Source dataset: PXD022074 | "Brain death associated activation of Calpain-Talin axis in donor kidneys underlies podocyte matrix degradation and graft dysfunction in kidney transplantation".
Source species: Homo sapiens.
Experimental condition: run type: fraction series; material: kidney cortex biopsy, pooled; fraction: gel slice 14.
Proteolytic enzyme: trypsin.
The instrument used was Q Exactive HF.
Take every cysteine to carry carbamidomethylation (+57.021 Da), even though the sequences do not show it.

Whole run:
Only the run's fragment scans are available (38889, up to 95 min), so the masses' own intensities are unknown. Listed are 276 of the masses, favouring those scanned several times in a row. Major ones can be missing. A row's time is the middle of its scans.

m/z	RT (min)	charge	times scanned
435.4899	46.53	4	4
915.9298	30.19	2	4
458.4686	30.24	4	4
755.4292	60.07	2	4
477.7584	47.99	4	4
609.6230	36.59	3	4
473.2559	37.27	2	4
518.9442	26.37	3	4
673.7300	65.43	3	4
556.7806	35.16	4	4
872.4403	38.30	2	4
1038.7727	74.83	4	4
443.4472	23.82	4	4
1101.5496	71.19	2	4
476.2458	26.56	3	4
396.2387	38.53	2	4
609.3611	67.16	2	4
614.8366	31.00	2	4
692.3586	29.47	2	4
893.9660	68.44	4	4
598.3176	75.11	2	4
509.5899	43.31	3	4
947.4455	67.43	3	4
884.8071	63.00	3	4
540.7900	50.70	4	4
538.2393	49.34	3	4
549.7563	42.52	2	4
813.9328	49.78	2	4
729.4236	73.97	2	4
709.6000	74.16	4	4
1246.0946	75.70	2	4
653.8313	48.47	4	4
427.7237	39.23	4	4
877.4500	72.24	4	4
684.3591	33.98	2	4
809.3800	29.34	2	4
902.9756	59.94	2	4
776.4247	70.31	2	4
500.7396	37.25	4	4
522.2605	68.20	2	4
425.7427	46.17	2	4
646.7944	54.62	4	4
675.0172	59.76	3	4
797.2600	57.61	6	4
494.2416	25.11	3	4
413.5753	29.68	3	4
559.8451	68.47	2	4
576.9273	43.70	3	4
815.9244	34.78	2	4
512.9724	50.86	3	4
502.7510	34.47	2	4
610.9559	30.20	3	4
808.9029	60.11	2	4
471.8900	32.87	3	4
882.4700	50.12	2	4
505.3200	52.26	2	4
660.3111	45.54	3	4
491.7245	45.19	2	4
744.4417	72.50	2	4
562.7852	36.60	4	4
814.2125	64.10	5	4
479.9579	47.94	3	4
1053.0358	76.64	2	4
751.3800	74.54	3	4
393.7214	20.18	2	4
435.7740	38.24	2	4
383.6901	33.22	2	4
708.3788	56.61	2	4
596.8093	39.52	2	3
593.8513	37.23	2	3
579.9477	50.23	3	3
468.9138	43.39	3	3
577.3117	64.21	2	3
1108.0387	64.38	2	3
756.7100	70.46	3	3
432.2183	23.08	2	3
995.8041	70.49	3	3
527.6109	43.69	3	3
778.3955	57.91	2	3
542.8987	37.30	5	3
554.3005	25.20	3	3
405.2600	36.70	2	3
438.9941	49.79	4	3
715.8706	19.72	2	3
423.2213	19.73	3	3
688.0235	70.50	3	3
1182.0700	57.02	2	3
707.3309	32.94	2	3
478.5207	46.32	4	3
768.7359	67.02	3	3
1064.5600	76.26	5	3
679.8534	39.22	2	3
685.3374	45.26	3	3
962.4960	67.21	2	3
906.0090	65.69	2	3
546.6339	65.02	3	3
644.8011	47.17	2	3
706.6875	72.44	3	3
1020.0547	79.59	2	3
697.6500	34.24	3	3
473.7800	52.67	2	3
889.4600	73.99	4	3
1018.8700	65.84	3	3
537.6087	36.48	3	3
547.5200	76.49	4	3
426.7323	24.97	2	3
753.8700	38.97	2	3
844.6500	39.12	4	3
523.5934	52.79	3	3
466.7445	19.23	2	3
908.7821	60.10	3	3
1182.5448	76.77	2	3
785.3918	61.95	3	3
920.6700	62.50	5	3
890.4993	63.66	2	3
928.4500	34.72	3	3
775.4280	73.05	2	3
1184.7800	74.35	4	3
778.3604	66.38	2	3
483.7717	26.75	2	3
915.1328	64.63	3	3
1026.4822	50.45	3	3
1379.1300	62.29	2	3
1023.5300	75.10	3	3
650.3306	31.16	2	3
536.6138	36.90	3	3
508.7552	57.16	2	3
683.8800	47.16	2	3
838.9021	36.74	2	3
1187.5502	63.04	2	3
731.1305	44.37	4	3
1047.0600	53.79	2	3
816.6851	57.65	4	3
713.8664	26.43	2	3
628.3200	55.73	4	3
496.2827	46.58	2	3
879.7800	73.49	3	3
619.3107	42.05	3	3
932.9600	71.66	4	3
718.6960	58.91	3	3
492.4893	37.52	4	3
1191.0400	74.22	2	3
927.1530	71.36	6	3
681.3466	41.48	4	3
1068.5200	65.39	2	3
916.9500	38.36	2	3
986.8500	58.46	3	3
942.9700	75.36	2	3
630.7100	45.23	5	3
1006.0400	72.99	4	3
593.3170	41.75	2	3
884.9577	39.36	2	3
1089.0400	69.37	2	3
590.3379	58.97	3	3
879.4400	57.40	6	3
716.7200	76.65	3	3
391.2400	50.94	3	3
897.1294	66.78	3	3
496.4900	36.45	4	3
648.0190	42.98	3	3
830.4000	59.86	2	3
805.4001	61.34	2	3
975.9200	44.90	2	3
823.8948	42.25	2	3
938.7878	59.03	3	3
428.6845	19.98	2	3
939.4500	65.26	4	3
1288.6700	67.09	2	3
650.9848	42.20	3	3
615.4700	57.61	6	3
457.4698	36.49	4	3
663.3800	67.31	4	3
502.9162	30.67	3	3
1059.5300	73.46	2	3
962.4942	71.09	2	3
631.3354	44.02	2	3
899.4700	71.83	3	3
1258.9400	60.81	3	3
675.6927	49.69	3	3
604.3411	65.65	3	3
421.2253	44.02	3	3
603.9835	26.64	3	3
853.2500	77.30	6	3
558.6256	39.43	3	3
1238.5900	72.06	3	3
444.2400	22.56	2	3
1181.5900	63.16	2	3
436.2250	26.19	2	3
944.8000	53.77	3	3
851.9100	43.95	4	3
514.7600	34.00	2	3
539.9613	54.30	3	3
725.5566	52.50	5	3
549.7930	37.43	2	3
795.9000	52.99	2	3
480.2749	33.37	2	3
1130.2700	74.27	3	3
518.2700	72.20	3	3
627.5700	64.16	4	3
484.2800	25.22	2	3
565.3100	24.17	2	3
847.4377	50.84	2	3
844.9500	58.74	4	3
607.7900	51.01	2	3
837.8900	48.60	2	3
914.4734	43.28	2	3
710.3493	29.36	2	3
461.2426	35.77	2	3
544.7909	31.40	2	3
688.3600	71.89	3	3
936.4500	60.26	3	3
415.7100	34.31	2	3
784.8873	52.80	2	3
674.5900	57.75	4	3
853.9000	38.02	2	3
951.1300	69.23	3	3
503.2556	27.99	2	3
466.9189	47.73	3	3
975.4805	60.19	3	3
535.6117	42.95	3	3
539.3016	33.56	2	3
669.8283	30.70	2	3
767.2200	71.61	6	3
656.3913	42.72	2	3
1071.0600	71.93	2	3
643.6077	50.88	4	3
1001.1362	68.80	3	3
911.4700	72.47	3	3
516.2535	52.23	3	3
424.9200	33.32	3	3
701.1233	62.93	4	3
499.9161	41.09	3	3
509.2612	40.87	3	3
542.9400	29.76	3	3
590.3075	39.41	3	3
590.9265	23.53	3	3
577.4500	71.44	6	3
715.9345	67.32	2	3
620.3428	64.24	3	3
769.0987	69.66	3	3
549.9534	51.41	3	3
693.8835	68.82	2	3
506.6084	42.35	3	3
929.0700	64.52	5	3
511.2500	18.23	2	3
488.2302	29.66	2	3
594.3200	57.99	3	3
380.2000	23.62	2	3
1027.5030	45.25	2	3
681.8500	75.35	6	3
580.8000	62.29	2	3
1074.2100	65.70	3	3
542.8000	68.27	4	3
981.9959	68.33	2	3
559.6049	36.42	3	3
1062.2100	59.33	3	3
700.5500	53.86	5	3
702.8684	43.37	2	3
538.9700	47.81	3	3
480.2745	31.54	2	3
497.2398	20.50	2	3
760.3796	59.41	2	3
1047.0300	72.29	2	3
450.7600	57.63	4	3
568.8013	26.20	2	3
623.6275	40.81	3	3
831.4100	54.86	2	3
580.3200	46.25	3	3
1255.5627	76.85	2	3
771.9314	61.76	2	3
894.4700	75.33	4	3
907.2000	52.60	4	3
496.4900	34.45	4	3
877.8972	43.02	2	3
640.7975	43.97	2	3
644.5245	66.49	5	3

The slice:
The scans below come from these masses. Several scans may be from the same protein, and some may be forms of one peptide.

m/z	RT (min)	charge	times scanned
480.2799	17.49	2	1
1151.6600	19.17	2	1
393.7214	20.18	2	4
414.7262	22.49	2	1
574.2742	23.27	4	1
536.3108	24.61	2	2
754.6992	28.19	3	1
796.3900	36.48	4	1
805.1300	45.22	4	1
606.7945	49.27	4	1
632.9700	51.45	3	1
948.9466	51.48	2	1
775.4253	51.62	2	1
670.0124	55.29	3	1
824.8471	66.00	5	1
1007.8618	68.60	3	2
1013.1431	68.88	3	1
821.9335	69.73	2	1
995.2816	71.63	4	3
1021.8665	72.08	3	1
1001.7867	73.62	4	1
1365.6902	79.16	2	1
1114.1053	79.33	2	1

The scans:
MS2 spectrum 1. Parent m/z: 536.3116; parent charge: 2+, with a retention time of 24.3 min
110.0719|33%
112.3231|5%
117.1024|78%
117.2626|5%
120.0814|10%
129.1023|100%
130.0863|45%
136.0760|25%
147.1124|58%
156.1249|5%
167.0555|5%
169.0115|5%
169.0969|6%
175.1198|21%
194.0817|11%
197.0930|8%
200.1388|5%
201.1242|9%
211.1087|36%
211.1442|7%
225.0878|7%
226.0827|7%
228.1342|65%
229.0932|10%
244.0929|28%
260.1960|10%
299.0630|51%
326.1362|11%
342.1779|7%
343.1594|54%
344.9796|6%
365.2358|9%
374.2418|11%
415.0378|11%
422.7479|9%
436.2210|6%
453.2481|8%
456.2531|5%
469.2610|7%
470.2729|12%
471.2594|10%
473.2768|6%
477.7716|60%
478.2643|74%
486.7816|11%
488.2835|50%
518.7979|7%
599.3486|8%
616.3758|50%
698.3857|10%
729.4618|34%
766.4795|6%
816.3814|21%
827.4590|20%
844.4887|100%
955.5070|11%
Peak annotations:
| m/z | ion |
|---|---|
| 129.1023 | y(1)-18 |
| 130.0863 | y(1)-17 |
| 147.1124 | y(1) |
| 200.1388 | a(2) |
| 211.1087 | b(2)-17 |
| 228.1342 | b(2) |
| 229.0932 | int NN |
| 244.0929 | int QD |
| 260.1960 | y(2) |
| 326.1362 | b(3)-17 |
| 342.1779 | int NNL |
| 343.1594 | b(3) |
| 365.2358 | y(6)(2+) |
| 374.2418 | y(3) |
| 422.7479 | y(7)(2+) |
| 456.2531 | b(4) |
| 470.2729 | y(4)-18 |
| 471.2594 | y(4)-17 |
| 477.7716 | y(8)-18(2+) |
| 478.2643 | y(8)-17(2+) |
| 486.7816 | y(8)(2+) |
| 488.2835 | y(4) |
| 599.3486 | y(5)-17 |
| 616.3758 | y(5) |
| 698.3857 | b(6) |
| 729.4618 | y(6) |
| 827.4590 | y(7)-17 |
| 844.4887 | y(7) |
| 955.5070 | y(8)-17 |
Call: VQDIKNNLK
Estimated probability: 0.99
Source protein: Guanine nucleotide-binding protein G(s) subunit alpha isoforms short (GNAS, P63092)

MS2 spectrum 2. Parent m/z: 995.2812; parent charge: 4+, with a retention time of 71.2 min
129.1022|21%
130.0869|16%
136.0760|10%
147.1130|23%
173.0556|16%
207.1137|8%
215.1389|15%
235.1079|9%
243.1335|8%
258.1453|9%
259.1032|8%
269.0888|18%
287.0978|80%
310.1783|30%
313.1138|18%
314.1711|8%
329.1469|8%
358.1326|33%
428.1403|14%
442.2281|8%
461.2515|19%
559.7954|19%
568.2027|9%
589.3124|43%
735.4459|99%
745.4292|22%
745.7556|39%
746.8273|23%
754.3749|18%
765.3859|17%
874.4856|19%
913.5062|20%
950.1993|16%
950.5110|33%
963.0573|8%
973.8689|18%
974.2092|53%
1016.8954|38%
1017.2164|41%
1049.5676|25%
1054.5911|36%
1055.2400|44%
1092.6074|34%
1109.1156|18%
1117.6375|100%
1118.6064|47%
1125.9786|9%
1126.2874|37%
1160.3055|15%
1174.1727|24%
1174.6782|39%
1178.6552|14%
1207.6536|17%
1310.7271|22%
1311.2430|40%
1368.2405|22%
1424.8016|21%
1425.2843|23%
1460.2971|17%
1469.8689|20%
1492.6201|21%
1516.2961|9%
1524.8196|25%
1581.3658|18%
Peak annotations:
| m/z | ion |
|---|---|
| 129.1022 | y(1)-18 |
| 130.0869 | y(1)-17 |
| 136.0760 | imm Y |
| 147.1130 | y(1) |
| 173.0556 | b(2) |
| 215.1389 | int TL |
| 243.1335 | int LE |
| 259.1032 | a(3) |
| 269.0888 | b(3)-18 |
| 287.0978 | b(3) |
| 310.1783 | y(2) |
| 314.1711 | int LEA |
| 358.1326 | b(4) |
| 428.1403 | b(5)-17 |
| 442.2281 | int PTDK |
| 735.4459 | y(12)(2+) |
| 745.4292 | y(19)(3+) |
| 950.1993 | y(24)(3+) |
| 973.8689 | y(25)(3+) |
| 974.2092 | y(25)(3+) isotope |
| 1016.8954 | y(26)(3+) |
| 1054.5911 | y(27)(3+) |
| 1109.1156 | y(19)-17(2+) |
| 1117.6375 | y(19)(2+) |
| 1125.9786 | y(29)(3+) |
| 1174.1727 | y(20)(2+) |
| 1174.6782 | y(20)(2+) isotope |
| 1178.6552 | y(31)(3+) |
| 1207.6536 | y(32)(3+) |
| 1310.7271 | y(22)(2+) |
| 1368.2405 | y(23)(2+) |
| 1424.8016 | y(24)(2+) |
| 1460.2971 | y(25)(2+) |
| 1469.8689 | y(12) |
| 1516.2961 | y(26)-17(2+) |
| 1524.8196 | y(26)(2+) |
| 1581.3658 | y(27)(2+) |
Call: DGNASGTTLLEALDCILPPTRPTDKPLRLPLQDVYK
Estimated probability: 0.90
Source protein: Elongation factor 1-alpha 1 (EEF1A1, P68104) (or a close relative)
Apparently also in the isolation window: SFIKDYPVVSIEDPFDQDDWGAWQK [z=3] - b(2) 235.1079, y(3) 461.2515, y(5) 589.3124, b(6) 754.3749, b(9) 1049.5676

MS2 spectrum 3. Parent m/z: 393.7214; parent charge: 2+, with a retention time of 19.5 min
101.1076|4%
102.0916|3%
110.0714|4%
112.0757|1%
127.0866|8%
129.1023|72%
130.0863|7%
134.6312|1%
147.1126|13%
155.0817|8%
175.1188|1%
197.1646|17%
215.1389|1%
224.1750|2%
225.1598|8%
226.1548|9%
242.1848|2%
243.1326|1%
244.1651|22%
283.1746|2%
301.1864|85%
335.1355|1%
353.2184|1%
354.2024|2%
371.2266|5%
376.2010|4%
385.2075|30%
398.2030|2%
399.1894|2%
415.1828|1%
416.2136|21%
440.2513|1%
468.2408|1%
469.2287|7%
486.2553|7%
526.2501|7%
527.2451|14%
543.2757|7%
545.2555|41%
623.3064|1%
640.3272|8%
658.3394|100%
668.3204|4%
Peak annotations:
| m/z | ion |
|---|---|
| 101.1076 | a(1) |
| 127.0866 | int GP-28 |
| 129.1023 | y(1)-18 |
| 130.0863 | y(1)-17 |
| 147.1126 | y(1) |
| 155.0817 | int GP |
| 215.1389 | int LE-28 |
| 224.1750 | b(2)-18 |
| 225.1598 | b(2)-17 |
| 226.1548 | y(2)-18 |
| 242.1848 | b(2) |
| 243.1326 | int LE |
| 244.1651 | y(2) |
| 283.1746 | y(3)-18 |
| 301.1864 | y(3) |
| 353.2184 | b(3)-18 |
| 354.2024 | b(3)-17 |
| 371.2266 | b(3) |
| 385.2075 | precursor-17(2+) |
| 398.2030 | y(4)-18 |
| 399.1894 | y(4)-17 |
| 415.1828 | int LEDG |
| 416.2136 | y(4) |
| 468.2408 | b(4)-18 |
| 469.2287 | b(4)-17 |
| 486.2553 | b(4) |
| 526.2501 | b(5)-17 |
| 527.2451 | y(5)-18 |
| 543.2757 | b(5) |
| 545.2555 | y(5) |
| 623.3064 | b(6)-17 |
| 640.3272 | b(6) |
| 658.3394 | y(6) |
Call: KLEDGPK
Estimated probability: 0.99
Source protein: Elongation factor 1-alpha 1 (EEF1A1, P68104) (or a close relative)

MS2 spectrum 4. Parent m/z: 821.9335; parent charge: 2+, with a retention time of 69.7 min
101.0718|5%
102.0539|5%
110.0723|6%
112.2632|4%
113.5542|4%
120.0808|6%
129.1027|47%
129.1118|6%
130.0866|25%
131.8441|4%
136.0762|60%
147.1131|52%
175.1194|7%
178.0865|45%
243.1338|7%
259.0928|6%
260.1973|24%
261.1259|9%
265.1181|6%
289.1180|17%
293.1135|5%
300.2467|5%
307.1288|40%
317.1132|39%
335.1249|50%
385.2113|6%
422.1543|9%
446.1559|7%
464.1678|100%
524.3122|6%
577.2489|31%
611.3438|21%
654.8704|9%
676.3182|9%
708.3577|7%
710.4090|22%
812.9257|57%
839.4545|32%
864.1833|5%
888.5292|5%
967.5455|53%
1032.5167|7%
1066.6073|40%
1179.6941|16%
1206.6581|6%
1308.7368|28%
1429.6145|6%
Peak annotations:
| m/z | ion |
|---|---|
| 102.0539 | imm E |
| 129.1027 | y(1)-18 |
| 130.0866 | y(1)-17 |
| 136.0762 | imm Y |
| 147.1131 | y(1) |
| 178.0865 | a(1) |
| 243.1338 | int EI |
| 259.0928 | int EE |
| 260.1973 | y(2) |
| 265.1181 | int TY |
| 307.1288 | a(2) |
| 317.1132 | b(2)-18 |
| 335.1249 | b(2) |
| 446.1559 | b(3)-18 |
| 464.1678 | b(3) |
| 524.3122 | y(4) |
| 577.2489 | b(4) |
| 611.3438 | y(5) |
| 654.8704 | y(11)(2+) |
| 676.3182 | b(5) |
| 710.4090 | y(6) |
| 812.9257 | precursor-18(2+) |
| 839.4545 | y(7) |
| 967.5455 | y(8) |
| 1032.5167 | b(8) |
| 1066.6073 | y(9) |
| 1179.6941 | y(10) |
| 1308.7368 | y(11) |
Call: [Acetyl]-YEEIVKEVSTYIK
Estimated probability: 0.80
Source protein: Elongation factor 1-alpha 1 (EEF1A1, P68104) (or a close relative), if the peptide is right

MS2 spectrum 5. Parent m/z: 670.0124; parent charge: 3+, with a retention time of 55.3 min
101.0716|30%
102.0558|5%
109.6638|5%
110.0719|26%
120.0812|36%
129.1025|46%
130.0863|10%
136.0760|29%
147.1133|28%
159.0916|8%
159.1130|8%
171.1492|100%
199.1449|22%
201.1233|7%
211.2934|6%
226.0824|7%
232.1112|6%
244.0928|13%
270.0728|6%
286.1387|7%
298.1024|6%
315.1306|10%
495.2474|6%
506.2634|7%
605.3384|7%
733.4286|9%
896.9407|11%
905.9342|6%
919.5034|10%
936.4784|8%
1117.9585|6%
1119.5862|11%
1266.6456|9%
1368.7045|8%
Peak annotations:
| m/z | ion |
|---|---|
| 101.0716 | imm Q |
| 102.0558 | imm E |
| 120.0812 | imm F |
| 129.1025 | y(1)-18 |
| 130.0863 | y(1)-17 |
| 147.1133 | y(1) |
| 159.0916 | imm W |
| 171.1492 | a(2) |
| 199.1449 | b(2) |
| 244.0928 | int QD |
| 315.1306 | int QDA |
| 495.2474 | b(5)-18 |
| 506.2634 | y(4) |
| 605.3384 | y(5) |
| 733.4286 | y(6) |
| 896.9407 | y(15)-17(2+) |
| 919.5034 | y(7) |
| 1119.5862 | y(9) |
| 1266.6456 | y(10) |
Call: VVQDAQTFAEWKVDMLK
Estimated probability: 0.99
Source protein: Alpha-N-acetylgalactosaminidase (NAGA, P17050)

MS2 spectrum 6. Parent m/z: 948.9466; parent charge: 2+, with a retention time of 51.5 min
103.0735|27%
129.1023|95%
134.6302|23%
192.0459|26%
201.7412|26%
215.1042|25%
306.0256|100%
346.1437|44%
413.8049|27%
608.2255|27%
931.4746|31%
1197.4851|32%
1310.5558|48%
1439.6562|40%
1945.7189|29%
Peak annotations:
| m/z | ion |
|---|---|
| 215.1042 | b(2) |
| 346.1437 | b(3) |
| 1197.4851 | y(10) |
| 1310.5558 | y(11) |
Call: VDMLKLDGCFSTPEER
Estimated probability: 0.90
Source protein: Alpha-N-acetylgalactosaminidase (NAGA, P17050)

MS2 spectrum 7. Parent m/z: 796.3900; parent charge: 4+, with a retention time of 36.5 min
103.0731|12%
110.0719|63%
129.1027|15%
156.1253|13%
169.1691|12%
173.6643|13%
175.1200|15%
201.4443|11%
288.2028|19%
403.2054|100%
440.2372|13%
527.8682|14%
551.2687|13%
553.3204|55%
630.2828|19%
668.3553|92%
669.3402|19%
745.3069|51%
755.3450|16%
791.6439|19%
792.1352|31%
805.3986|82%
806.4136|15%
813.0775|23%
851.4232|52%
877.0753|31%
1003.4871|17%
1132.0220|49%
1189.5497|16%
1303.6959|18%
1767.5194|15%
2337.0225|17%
Peak annotations: no assignments
Call: no peptide assigned

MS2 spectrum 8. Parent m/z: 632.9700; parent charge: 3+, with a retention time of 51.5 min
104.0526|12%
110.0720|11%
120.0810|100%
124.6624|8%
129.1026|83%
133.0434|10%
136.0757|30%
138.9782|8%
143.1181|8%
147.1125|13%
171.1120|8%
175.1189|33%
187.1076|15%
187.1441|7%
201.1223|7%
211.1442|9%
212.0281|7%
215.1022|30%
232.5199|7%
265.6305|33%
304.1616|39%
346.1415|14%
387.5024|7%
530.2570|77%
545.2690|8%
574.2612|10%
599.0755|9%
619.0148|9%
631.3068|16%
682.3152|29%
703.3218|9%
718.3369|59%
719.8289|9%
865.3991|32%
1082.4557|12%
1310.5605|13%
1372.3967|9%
The same neutral mass as scan 6, at another charge and at about the same time. Shared peaks include that scan's b(2), b(3) and y(11).
Peak annotations:
| m/z | ion |
|---|---|
| 104.0526 | imm M |
| 120.0810 | imm F |
| 133.0434 | imm C(cam) |
| 175.1189 | y(1) |
| 187.1076 | a(2) |
| 215.1022 | b(2) |
| 265.6305 | y(4)(2+) |
| 304.1616 | y(2) |
| 346.1415 | b(3) |
| 530.2570 | y(4) |
| 631.3068 | y(5) |
| 718.3369 | y(6) |
| 719.8289 | y(12)(2+) |
| 865.3991 | y(7) |
| 1082.4557 | y(9) |
| 1310.5605 | y(11) |
Call: VDMLKLDGCFSTPEER
Estimated probability: 0.90
Source protein: Alpha-N-acetylgalactosaminidase (NAGA, P17050)

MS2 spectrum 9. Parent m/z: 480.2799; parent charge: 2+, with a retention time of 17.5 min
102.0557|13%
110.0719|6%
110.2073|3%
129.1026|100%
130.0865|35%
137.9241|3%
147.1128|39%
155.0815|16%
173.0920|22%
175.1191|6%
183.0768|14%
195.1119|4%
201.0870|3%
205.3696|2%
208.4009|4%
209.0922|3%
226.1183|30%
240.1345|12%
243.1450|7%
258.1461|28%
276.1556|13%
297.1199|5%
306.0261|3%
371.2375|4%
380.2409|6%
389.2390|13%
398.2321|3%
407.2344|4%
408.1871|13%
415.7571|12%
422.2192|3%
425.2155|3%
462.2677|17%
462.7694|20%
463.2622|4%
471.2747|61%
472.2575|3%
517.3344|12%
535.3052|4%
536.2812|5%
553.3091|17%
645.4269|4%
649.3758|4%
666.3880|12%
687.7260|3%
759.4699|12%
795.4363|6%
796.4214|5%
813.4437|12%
Peak annotations:
| m/z | ion |
|---|---|
| 102.0557 | a(1) |
| 129.1026 | y(1)-18 |
| 130.0865 | y(1)-17 |
| 147.1128 | y(1) |
| 173.0920 | a(2) |
| 183.0768 | b(2)-18 |
| 201.0870 | b(2) |
| 243.1450 | int NK |
| 258.1461 | y(2)-18 |
| 276.1556 | y(2) |
| 297.1199 | b(3)-18 |
| 371.2375 | y(6)-18(2+) |
| 380.2409 | y(6)(2+) |
| 389.2390 | y(3) |
| 407.2344 | b(7)(2+) |
| 415.7571 | y(7)(2+) |
| 425.2155 | b(4)-18 |
| 471.2747 | precursor-18(2+) |
| 517.3344 | y(4) |
| 553.3091 | b(5)-18 |
| 645.4269 | y(5) |
| 666.3880 | b(6)-18 |
| 759.4699 | y(6) |
| 795.4363 | b(7)-18 |
| 796.4214 | b(7)-17 |
| 813.4437 | b(7) |
Call: EANKKIEK
Estimated probability: 0.99
Source protein: Guanine nucleotide-binding protein G(s) subunit alpha isoforms short (GNAS, P63092) (or a close relative)

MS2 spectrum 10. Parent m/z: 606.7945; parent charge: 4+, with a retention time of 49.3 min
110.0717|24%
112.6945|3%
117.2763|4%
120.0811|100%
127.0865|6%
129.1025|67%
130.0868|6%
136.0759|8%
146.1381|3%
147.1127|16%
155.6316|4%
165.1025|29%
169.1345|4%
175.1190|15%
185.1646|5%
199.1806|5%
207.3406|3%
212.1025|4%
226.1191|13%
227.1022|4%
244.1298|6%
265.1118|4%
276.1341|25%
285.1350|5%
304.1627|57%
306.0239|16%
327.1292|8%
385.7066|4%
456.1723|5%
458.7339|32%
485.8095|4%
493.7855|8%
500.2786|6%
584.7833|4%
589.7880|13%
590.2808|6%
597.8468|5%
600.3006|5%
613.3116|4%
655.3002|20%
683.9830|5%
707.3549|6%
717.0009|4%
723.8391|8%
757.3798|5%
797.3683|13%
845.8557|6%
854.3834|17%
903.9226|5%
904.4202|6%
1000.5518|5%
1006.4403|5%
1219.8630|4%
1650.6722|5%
Peak annotations:
| m/z | ion |
|---|---|
| 110.0717 | imm H |
| 120.0811 | imm F |
| 175.1190 | y(1) |
| 244.1298 | int DK |
| 276.1341 | b(2) |
| 285.1350 | int FH |
| 304.1627 | y(2) |
| 458.7339 | y(8)(2+) |
| 589.7880 | y(10)(2+) |
| 655.3002 | y(11)(2+) |
| 683.9830 | y(17)(3+) |
| 717.0009 | y(18)(3+) |
| 723.8391 | y(12)(2+) |
| 797.3683 | y(13)(2+) |
| 854.3834 | y(14)(2+) |
| 903.9226 | y(15)(2+) |
| 904.4202 | y(15)(2+) isotope |
Call: FQVDKVNFHMFDVGGQRDER
Estimated probability: 0.99
Source protein: Guanine nucleotide-binding protein G(s) subunit alpha isoforms short (GNAS, P63092) (or a close relative)

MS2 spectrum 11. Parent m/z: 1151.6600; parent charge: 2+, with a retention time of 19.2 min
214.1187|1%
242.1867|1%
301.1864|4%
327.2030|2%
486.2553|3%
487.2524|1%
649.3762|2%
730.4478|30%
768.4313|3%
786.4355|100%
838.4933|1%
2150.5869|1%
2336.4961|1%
Peak annotations: no assignments
Call: unidentified

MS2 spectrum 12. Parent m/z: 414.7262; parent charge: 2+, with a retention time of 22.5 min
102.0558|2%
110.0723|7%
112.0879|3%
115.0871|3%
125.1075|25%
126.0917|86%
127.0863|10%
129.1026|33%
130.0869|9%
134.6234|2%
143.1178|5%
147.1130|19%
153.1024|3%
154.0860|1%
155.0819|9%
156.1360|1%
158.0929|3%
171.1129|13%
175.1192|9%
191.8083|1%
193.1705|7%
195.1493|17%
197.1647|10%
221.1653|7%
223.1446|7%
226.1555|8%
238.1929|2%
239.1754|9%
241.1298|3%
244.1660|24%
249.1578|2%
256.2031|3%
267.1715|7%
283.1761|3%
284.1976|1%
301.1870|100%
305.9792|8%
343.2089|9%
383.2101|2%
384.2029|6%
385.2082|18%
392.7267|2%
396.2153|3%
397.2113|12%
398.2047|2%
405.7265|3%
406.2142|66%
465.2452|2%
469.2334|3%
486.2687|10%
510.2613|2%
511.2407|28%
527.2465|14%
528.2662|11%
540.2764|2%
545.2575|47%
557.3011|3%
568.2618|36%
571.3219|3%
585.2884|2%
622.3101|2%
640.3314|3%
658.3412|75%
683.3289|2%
Relative to scan 3, the neutral mass is about 42.01 Da heavier. Recurring here: scan 3's y(1), y(2), y(3), y(5) and y(6). Shifted by that mass: scan 3's b(2) to 284.1976, b(4) to 528.2662, b(5) to 585.2884.
Peak annotations:
| m/z | ion |
|---|---|
| 102.0558 | imm E |
| 127.0863 | int GP-28 |
| 129.1026 | y(1)-18 |
| 130.0869 | y(1)-17 |
| 143.1178 | a(1) |
| 147.1130 | y(1) |
| 155.0819 | int GP |
| 171.1129 | b(1) |
| 226.1555 | y(2)-18 |
| 244.1660 | y(2) |
| 256.2031 | a(2) |
| 267.1715 | b(2)-17 |
| 283.1761 | y(3)-18 |
| 284.1976 | b(2) |
| 301.1870 | y(3) |
| 396.2153 | b(3)-17 |
| 398.2047 | y(4)-18 |
| 405.7265 | precursor-18(2+) |
| 406.2142 | precursor-17(2+) |
| 510.2613 | b(4)-18 |
| 511.2407 | b(4)-17 |
| 527.2465 | y(5)-18 |
| 528.2662 | b(4) |
| 545.2575 | y(5) |
| 568.2618 | b(5)-17 |
| 585.2884 | b(5) |
| 640.3314 | y(6)-18 |
| 658.3412 | y(6) |
Call: [Acetyl]-KLEDGPK
Estimated probability: 0.90
Source protein: Elongation factor 1-alpha 1 (EEF1A1, P68104) (or a close relative)

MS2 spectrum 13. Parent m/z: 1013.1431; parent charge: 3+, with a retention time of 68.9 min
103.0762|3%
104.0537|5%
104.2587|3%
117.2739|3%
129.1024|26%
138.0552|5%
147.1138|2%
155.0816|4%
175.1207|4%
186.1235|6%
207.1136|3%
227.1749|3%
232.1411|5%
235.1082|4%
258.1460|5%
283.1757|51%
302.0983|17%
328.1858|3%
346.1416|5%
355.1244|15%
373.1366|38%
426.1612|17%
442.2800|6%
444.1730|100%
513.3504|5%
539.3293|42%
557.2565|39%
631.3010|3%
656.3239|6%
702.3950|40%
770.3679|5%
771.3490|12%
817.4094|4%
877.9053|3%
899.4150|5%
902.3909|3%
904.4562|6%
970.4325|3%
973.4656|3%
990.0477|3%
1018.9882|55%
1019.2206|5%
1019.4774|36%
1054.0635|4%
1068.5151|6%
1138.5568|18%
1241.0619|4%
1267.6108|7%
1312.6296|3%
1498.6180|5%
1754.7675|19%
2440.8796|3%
Peak annotations:
| m/z | ion |
|---|---|
| 104.0537 | imm M |
| 155.0816 | int PG |
| 175.1207 | y(1) |
| 186.1235 | int GK |
| 207.1136 | int SF-28 |
| 232.1411 | y(2) |
| 235.1082 | int SF |
| 283.1757 | int PGK |
| 302.0983 | b(3) |
| 328.1858 | int IVD |
| 346.1416 | int VDM |
| 355.1244 | b(4)-18 |
| 373.1366 | b(4) |
| 426.1612 | b(5)-18 |
| 442.2800 | y(4) |
| 444.1730 | b(5) |
| 539.3293 | y(5) |
| 557.2565 | b(6) |
| 656.3239 | b(7) |
| 702.3950 | y(6) |
| 771.3490 | b(8) |
| 817.4094 | y(7) |
| 877.9053 | y(15)(2+) |
| 902.3909 | b(9) |
| 904.4562 | y(8) |
| 1018.9882 | y(18)(2+) |
| 1068.5151 | y(19)(2+) |
| 1138.5568 | y(10) |
| 1267.6108 | y(11) |
| 1754.7675 | y(15) |
Call: [Acetyl]-SGDAAIVDMVPGKPMCVESFSDYPPLGR
Estimated probability: 0.90
Source protein: Elongation factor 1-alpha 1 (EEF1A1, P68104) (or a close relative)

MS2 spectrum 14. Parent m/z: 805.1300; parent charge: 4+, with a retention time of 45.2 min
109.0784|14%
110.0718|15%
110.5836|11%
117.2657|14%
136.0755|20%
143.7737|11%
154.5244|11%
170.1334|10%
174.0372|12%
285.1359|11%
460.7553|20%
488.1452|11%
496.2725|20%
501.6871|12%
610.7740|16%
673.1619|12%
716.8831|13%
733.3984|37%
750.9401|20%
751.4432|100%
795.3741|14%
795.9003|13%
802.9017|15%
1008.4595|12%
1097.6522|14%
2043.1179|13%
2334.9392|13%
Peak annotations:
| m/z | ion |
|---|---|
| 110.0718 | imm H |
| 136.0755 | imm Y |
| 460.7553 | b(8)(2+) |
| 488.1452 | int DPDC |
| 496.2725 | b(9)(2+) |
| 610.7740 | y(10)(2+) |
| 716.8831 | b(13)(2+) |
| 733.3984 | y(6) |
| 802.9017 | b(15)(2+) |
| 1008.4595 | y(8) |
Call: TLVRPSEHALVDNDGLYDPDCDPEGRFK at M+2
Estimated probability: 0.85
Source protein: Tumor-associated calcium signal transducer 2 (TACSTD2, P09758)

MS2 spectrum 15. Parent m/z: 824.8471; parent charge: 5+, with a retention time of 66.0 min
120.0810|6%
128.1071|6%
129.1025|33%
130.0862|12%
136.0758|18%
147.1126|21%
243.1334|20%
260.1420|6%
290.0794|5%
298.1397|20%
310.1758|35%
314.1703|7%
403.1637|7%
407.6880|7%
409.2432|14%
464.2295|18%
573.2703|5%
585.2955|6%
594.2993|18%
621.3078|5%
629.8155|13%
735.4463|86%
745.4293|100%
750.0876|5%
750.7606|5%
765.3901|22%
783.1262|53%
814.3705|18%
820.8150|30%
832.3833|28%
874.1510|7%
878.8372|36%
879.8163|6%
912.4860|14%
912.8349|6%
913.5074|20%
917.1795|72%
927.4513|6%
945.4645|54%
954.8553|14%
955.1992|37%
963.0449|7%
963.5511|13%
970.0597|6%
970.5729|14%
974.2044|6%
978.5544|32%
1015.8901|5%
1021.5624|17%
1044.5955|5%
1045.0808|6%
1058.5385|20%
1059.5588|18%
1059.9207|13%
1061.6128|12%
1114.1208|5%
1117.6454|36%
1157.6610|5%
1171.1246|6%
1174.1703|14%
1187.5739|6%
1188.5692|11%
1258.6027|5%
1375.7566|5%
Peak annotations: no assignments
Call: no peptide assigned

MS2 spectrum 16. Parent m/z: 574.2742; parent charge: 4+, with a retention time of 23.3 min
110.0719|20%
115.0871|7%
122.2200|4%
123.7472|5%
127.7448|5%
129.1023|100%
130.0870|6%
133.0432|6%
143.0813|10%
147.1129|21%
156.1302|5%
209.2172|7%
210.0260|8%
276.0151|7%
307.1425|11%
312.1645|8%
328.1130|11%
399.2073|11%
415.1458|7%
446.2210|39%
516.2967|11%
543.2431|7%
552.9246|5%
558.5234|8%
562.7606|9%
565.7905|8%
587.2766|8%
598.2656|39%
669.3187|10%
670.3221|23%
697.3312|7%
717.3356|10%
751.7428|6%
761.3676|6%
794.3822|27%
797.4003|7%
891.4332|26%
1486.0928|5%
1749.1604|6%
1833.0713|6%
Peak annotations:
| m/z | ion |
|---|---|
| 129.1023 | y(1)-18 |
| 130.0870 | y(1)-17 |
| 133.0432 | imm C(cam) |
| 147.1129 | y(1) |
| 307.1425 | y(2) |
| 328.1130 | int PDD |
| 415.1458 | int PDDS |
| 446.2210 | y(8)(2+) |
| 598.2656 | y(5) |
| 697.3312 | y(6) |
| 717.3356 | y(13)(2+) |
| 794.3822 | y(7) |
| 797.4003 | b(7)-64 |
| 891.4332 | y(8) |
Call: RPM[Oxidation]GQM[Oxidation]KPDDSKPPVYGACK
Estimated probability: 0.90
Source protein: Fumarylacetoacetase (FAH, P16930)

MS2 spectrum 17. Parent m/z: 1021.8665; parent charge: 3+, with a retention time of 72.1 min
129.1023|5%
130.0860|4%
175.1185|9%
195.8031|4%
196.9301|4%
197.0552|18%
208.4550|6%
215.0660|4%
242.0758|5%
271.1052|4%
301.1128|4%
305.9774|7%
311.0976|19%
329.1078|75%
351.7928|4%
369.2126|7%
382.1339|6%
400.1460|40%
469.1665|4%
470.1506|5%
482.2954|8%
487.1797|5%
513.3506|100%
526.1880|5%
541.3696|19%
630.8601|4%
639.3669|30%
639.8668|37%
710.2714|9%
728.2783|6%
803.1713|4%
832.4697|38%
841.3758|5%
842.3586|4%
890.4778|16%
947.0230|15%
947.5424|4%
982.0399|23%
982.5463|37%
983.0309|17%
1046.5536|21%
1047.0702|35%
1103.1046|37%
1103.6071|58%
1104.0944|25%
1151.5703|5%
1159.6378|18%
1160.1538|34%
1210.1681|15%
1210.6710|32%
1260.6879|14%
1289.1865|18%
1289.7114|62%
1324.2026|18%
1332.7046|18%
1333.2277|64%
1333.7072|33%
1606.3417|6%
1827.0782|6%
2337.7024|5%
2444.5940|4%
Peak annotations:
| m/z | ion |
|---|---|
| 175.1185 | y(1) |
| 197.0552 | b(2)-18 |
| 215.0660 | b(2) |
| 301.1128 | a(3) |
| 311.0976 | b(3)-18 |
| 329.1078 | b(3) |
| 382.1339 | b(4)-18 |
| 400.1460 | b(4) |
| 469.1665 | b(5)-18 |
| 470.1506 | b(5)-17 |
| 487.1797 | b(5) |
| 513.3506 | y(4) |
| 526.1880 | b(6)-18 |
| 630.8601 | y(11)-17(2+) |
| 639.3669 | y(11)(2+) |
| 639.8668 | y(11)(2+) isotope |
| 728.2783 | b(8)-18 |
| 832.4697 | y(14)(2+) |
| 841.3758 | b(9)-18 |
| 842.3586 | b(9)-17 |
| 982.0399 | y(17)(2+) |
| 982.5463 | y(17)(2+) isotope |
| 1046.5536 | y(18)(2+) |
| 1103.1046 | y(19)(2+) |
| 1103.6071 | y(19)(2+) isotope |
| 1159.6378 | y(20)(2+) |
| 1210.1681 | y(21)(2+) |
| 1210.6710 | y(21)(2+) isotope |
| 1260.6879 | y(22)(2+) |
| 1289.1865 | y(23)(2+) |
| 1324.2026 | y(24)-17(2+) |
| 1332.7046 | y(24)(2+) |
Call: [Acetyl]-DGNASGTTLLEALDCILPPTRPTDKPLR
Estimated probability: 0.85
Source protein: Elongation factor 1-alpha 1 (EEF1A1, P68104) (or a close relative)

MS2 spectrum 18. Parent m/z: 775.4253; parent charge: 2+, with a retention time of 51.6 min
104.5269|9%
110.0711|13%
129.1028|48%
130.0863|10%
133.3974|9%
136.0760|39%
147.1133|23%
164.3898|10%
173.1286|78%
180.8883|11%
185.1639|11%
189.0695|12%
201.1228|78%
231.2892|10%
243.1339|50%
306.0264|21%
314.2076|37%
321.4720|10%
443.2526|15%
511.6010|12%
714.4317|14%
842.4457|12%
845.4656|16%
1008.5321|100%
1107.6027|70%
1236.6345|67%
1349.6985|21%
Peak annotations:
| m/z | ion |
|---|---|
| 129.1028 | y(1)-18 |
| 130.0863 | y(1)-17 |
| 136.0760 | imm Y |
| 147.1133 | y(1) |
| 173.1286 | a(2) |
| 201.1228 | b(2) |
| 243.1339 | int IE |
| 314.2076 | b(3) |
| 443.2526 | b(4) |
| 714.4317 | y(6) |
| 845.4656 | y(7) |
| 1008.5321 | y(8) |
| 1107.6027 | y(9) |
| 1236.6345 | y(10) |
| 1349.6985 | y(11) |
Call: SLIEVYMRPLSNK
Estimated probability: 0.99
Source protein: Alpha-N-acetylgalactosaminidase (NAGA, P17050)

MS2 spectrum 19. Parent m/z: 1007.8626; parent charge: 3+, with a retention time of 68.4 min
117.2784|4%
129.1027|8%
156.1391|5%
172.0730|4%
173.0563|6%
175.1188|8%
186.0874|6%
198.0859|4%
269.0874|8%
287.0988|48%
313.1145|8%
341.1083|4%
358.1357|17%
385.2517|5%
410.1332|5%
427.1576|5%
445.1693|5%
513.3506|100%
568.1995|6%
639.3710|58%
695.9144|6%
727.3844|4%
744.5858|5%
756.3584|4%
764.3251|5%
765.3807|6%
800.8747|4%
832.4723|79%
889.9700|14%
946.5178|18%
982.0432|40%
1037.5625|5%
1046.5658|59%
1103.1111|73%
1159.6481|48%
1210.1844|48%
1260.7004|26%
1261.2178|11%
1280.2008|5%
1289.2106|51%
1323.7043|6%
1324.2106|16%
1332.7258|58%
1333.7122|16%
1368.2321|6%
Against scan 17, the neutral mass is about 42.01 Da lighter. The peaks in common include that scan's y(17)(2+), y(18)(2+), y(19)(2+), y(20)(2+), y(21)(2+), y(22)(2+), y(23)(2+) and y(24)(2+). Moved by the same mass: that scan's b(2) to 173.0563, b(3) to 287.0988, b(4) to 358.1357, b(5) to 445.1693.
Peak annotations:
| m/z | ion |
|---|---|
| 172.0730 | int GN |
| 173.0563 | b(2) |
| 175.1188 | y(1) |
| 186.0874 | int NA |
| 269.0874 | b(3)-18 |
| 287.0988 | b(3) |
| 341.1083 | b(4)-17 |
| 358.1357 | b(4) |
| 385.2517 | y(3) |
| 427.1576 | b(5)-18 |
| 445.1693 | b(5) |
| 513.3506 | y(4) |
| 639.3710 | y(11)(2+) |
| 695.9144 | y(12)(2+) |
| 832.4723 | y(14)(2+) |
| 946.5178 | y(16)(2+) |
| 982.0432 | y(17)(2+) |
| 1037.5625 | y(18)-18(2+) |
| 1046.5658 | y(18)(2+) |
| 1103.1111 | y(19)(2+) |
| 1159.6481 | y(20)(2+) |
| 1210.1844 | y(21)(2+) |
| 1260.7004 | y(22)(2+) |
| 1280.2008 | y(23)-18(2+) |
| 1289.2106 | y(23)(2+) |
| 1323.7043 | y(24)-18(2+) |
| 1324.2106 | y(24)-17(2+) |
| 1332.7258 | y(24)(2+) |
| 1368.2321 | y(25)(2+) |
Call: DGNASGTTLLEALDCILPPTRPTDKPLR
Estimated probability: 0.99
Source protein: Elongation factor 1-alpha 1 (EEF1A1, P68104) (or a close relative)

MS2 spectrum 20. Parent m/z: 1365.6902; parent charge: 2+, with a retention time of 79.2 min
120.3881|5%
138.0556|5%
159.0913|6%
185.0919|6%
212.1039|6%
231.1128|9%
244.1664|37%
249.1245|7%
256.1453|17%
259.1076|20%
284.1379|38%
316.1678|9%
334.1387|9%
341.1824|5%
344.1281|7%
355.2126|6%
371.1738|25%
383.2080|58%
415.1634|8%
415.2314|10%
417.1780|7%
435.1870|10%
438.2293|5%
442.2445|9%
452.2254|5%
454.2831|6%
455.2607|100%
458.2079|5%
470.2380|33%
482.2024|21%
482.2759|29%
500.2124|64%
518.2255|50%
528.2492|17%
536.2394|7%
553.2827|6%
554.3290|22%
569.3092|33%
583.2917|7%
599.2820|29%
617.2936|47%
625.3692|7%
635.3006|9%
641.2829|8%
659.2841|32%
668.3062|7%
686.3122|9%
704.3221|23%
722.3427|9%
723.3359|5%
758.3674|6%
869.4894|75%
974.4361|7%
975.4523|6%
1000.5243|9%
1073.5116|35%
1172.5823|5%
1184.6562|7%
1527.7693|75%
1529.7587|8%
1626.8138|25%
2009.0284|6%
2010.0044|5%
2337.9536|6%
Peak annotations:
| m/z | ion |
|---|---|
| 159.0913 | imm W |
| 185.0919 | int SP |
| 212.1039 | int PN |
| 244.1664 | y(2) |
| 249.1245 | a(2) |
| 256.1453 | int PW-28 |
| 259.1076 | b(2)-18 |
| 284.1379 | int PW |
| 316.1678 | int ALM |
| 334.1387 | b(3) |
| 341.1824 | y(3)-17 |
| 344.1281 | int PMD |
| 371.1738 | int SPW |
| 383.2080 | int PWV |
| 415.1634 | int PMDA |
| 415.2314 | int PFAV |
| 417.1780 | b(4)-18 |
| 435.1870 | b(4) |
| 438.2293 | y(4)-17 |
| 455.2607 | y(4) |
| 470.2380 | int VSPW |
| 482.2759 | int PWVV |
| 518.2255 | b(5)-18 |
| 528.2492 | int PMDAL |
| 536.2394 | b(5) |
| 554.3290 | y(5) |
| 617.2936 | b(6)-18 |
| 625.3692 | y(6) |
| 635.3006 | b(6) |
| 659.2841 | int PMDALM |
| 704.3221 | b(7)-18 |
| 722.3427 | b(7) |
| 869.4894 | y(8) |
| 1000.5243 | y(9) |
| 1184.6562 | y(11) |
| 1527.7693 | y(14) |
| 1626.8138 | y(15) |
| 2009.0284 | y(18) |
Call: [Acetyl]-SFGTTVSPWVVPMDALMPFAVPNPK
Estimated probability: 0.90
Source protein: Fumarylacetoacetase (FAH, P16930)

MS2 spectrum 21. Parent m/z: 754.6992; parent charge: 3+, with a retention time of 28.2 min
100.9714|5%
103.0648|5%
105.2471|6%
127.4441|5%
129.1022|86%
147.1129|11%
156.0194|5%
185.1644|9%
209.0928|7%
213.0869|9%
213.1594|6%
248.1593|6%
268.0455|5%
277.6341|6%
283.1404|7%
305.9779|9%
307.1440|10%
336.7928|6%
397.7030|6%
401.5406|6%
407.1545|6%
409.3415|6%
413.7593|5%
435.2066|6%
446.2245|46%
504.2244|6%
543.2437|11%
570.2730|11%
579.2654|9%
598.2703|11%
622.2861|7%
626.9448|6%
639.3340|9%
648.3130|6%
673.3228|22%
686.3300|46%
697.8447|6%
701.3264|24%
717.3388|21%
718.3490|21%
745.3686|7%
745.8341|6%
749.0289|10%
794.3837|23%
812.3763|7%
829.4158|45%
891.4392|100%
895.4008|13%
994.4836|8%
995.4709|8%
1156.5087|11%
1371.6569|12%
Relative to scan 16, the neutral mass is about 31.99 Da lighter. Recurring here: scan 16's y(1), y(2), y(5), y(7), y(8), y(8)(2+) and y(13)(2+).
Peak annotations:
| m/z | ion |
|---|---|
| 129.1022 | y(1)-18 |
| 147.1129 | y(1) |
| 213.0869 | int PD |
| 307.1440 | y(2) |
| 397.7030 | y(7)(2+) |
| 435.2066 | y(4) |
| 446.2245 | y(8)(2+) |
| 543.2437 | int PDDSK |
| 570.2730 | b(5) |
| 598.2703 | y(5) |
| 622.2861 | b(11)(2+) |
| 686.3300 | b(12)(2+) |
| 701.3264 | b(6) |
| 717.3388 | y(13)(2+) |
| 749.0289 | precursor-17(3+) |
| 794.3837 | y(7) |
| 812.3763 | b(7)-17 |
| 829.4158 | b(7) |
| 891.4392 | y(8) |
| 1156.5087 | b(10) |
| 1371.6569 | b(12) |
Call: RPMGQMKPDDSKPPVYGACK
Estimated probability: 0.99
Source protein: Fumarylacetoacetase (FAH, P16930)

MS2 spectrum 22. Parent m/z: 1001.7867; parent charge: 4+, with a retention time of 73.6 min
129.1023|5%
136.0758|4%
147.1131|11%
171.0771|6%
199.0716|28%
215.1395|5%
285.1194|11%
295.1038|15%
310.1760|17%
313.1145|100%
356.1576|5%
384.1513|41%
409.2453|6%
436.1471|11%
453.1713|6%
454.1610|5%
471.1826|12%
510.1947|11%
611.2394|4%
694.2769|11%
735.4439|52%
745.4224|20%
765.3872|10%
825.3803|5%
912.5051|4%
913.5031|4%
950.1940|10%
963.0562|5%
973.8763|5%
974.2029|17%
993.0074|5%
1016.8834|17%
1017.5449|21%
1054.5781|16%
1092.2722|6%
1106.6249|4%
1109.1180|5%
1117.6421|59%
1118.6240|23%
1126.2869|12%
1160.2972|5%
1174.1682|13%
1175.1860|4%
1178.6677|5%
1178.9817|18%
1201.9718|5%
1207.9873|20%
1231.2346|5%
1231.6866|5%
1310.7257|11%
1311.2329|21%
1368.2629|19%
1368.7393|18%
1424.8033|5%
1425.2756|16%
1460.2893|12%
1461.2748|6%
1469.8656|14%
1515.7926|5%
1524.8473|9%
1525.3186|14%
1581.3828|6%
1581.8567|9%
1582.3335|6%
Peak annotations:
| m/z | ion |
|---|---|
| 129.1023 | y(1)-18 |
| 136.0758 | imm Y |
| 147.1131 | y(1) |
| 171.0771 | a(2) |
| 199.0716 | b(2) |
| 215.1395 | int TL |
| 285.1194 | a(3) |
| 295.1038 | b(3)-18 |
| 310.1760 | y(2) |
| 313.1145 | b(3) |
| 356.1576 | a(4) |
| 384.1513 | b(4) |
| 409.2453 | y(3) |
| 453.1713 | b(5)-18 |
| 454.1610 | b(5)-17 |
| 471.1826 | b(5) |
| 510.1947 | b(6)-18 |
| 611.2394 | b(7)-18 |
| 735.4439 | y(12)(2+) |
| 745.4224 | y(19)(3+) |
| 825.3803 | b(9)-18 |
| 912.5051 | y(23)(3+) |
| 950.1940 | y(24)(3+) |
| 973.8763 | y(25)(3+) |
| 974.2029 | y(25)(3+) isotope |
| 1016.8834 | y(26)(3+) |
| 1054.5781 | y(27)(3+) |
| 1092.2722 | y(28)(3+) |
| 1109.1180 | y(19)-17(2+) |
| 1117.6421 | y(19)(2+) |
| 1174.1682 | y(20)(2+) |
| 1178.6677 | y(31)(3+) |
| 1310.7257 | y(22)(2+) |
| 1311.2329 | y(22)(2+) isotope |
| 1368.2629 | y(23)(2+) |
| 1424.8033 | y(24)(2+) |
| 1460.2893 | y(25)(2+) |
| 1469.8656 | y(12) |
| 1524.8473 | y(26)(2+) |
| 1581.3828 | y(27)(2+) |
Call: [Delta:H(2)C(2)]-DGNASGTTLLEALDCILPPTRPTDKPLRLPLQDVYK
Estimated probability: 0.40
Source protein: Elongation factor 1-alpha 1 (EEF1A1, P68104) (or a close relative), if the peptide is right

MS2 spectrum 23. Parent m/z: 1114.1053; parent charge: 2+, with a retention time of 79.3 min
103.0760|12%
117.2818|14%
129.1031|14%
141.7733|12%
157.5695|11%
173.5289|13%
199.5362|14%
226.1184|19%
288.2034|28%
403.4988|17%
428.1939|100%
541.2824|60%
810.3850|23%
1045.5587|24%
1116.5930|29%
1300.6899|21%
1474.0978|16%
Peak annotations:
| m/z | ion |
|---|---|
| 226.1184 | b(2) |
| 288.2034 | y(2) |
| 428.1939 | b(4) |
| 541.2824 | b(5) |
| 810.3850 | b(7)-18 |
| 1045.5587 | y(9) |
| 1116.5930 | y(10) |
Call: [Delta:H(2)C(2)]-AQMALWTVLAAPLLMSTDLR
Estimated probability: 0.40
Source protein: Alpha-N-acetylgalactosaminidase (NAGA, P17050), if the peptide is right

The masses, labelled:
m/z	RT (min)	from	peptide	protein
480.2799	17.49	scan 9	EANKKIEK	GNAS (or a close relative)
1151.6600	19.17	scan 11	not assigned	-
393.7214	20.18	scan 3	KLEDGPK	EEF1A1 (or a close relative)
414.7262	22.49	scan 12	[Acetyl]-KLEDGPK	EEF1A1 (or a close relative)
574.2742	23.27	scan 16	RPM[Oxidation]GQM[Oxidation]KPDDSKPPVYGACK	FAH
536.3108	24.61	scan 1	VQDIKNNLK	GNAS
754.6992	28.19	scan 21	RPMGQMKPDDSKPPVYGACK	FAH
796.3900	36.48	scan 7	not assigned	-
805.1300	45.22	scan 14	TLVRPSEHALVDNDGLYDPDCDPEGRFK at M+2	TACSTD2
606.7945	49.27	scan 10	FQVDKVNFHMFDVGGQRDER	GNAS (or a close relative)
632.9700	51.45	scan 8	VDMLKLDGCFSTPEER	NAGA
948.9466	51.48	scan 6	VDMLKLDGCFSTPEER	NAGA
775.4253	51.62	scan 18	SLIEVYMRPLSNK	NAGA
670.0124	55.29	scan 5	VVQDAQTFAEWKVDMLK	NAGA
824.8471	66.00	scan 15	not assigned	-
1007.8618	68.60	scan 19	DGNASGTTLLEALDCILPPTRPTDKPLR	EEF1A1 (or a close relative)
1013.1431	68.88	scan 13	[Acetyl]-SGDAAIVDMVPGKPMCVESFSDYPPLGR	EEF1A1 (or a close relative)
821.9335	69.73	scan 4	[Acetyl]-YEEIVKEVSTYIK (uncertain)	EEF1A1 (or a close relative), if the peptide is right
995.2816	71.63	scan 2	DGNASGTTLLEALDCILPPTRPTDKPLRLPLQDVYK	EEF1A1 (or a close relative)
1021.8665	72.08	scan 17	[Acetyl]-DGNASGTTLLEALDCILPPTRPTDKPLR	EEF1A1 (or a close relative)
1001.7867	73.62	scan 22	[Delta:H(2)C(2)]-DGNASGTTLLEALDCILPPTRPTDKPLRLPLQDVYK (only a guess)	EEF1A1 (or a close relative), if the peptide is right
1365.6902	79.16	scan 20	[Acetyl]-SFGTTVSPWVVPMDALMPFAVPNPK	FAH
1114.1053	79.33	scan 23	[Delta:H(2)C(2)]-AQMALWTVLAAPLLMSTDLR (only a guess)	NAGA, if the peptide is right

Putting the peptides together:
- Scans 1, 9 and 10: 3 peptides of Guanine nucleotide-binding protein G(s) subunit alpha isoforms short (GNAS, P63092). These scans cover residues 21-28, 92-100 and 212-231 of its 394 residues. 2 of the peptides could also come from a close relative.
- Scans 2, 3, 12, 13, 17 and 19: 4 peptides of Elongation factor 1-alpha 1 (EEF1A1, P68104). These scans cover residues 220-255, 386-392 and 396-423 of its 462 residues. Each could also come from a close relative. Scans 4 and 22 may belong here too.
- Scans 5, 6, 8 and 18: 3 peptides of Alpha-N-acetylgalactosaminidase (NAGA, P17050). These scans cover residues 138-165 and 322-334 of its 411 residues. Scan 23 may belong here too.
- Scans 16, 20 and 21: 2 peptides of Fumarylacetoacetase (FAH, P16930). These scans cover residues 175-194 and 254-278 of its 419 residues.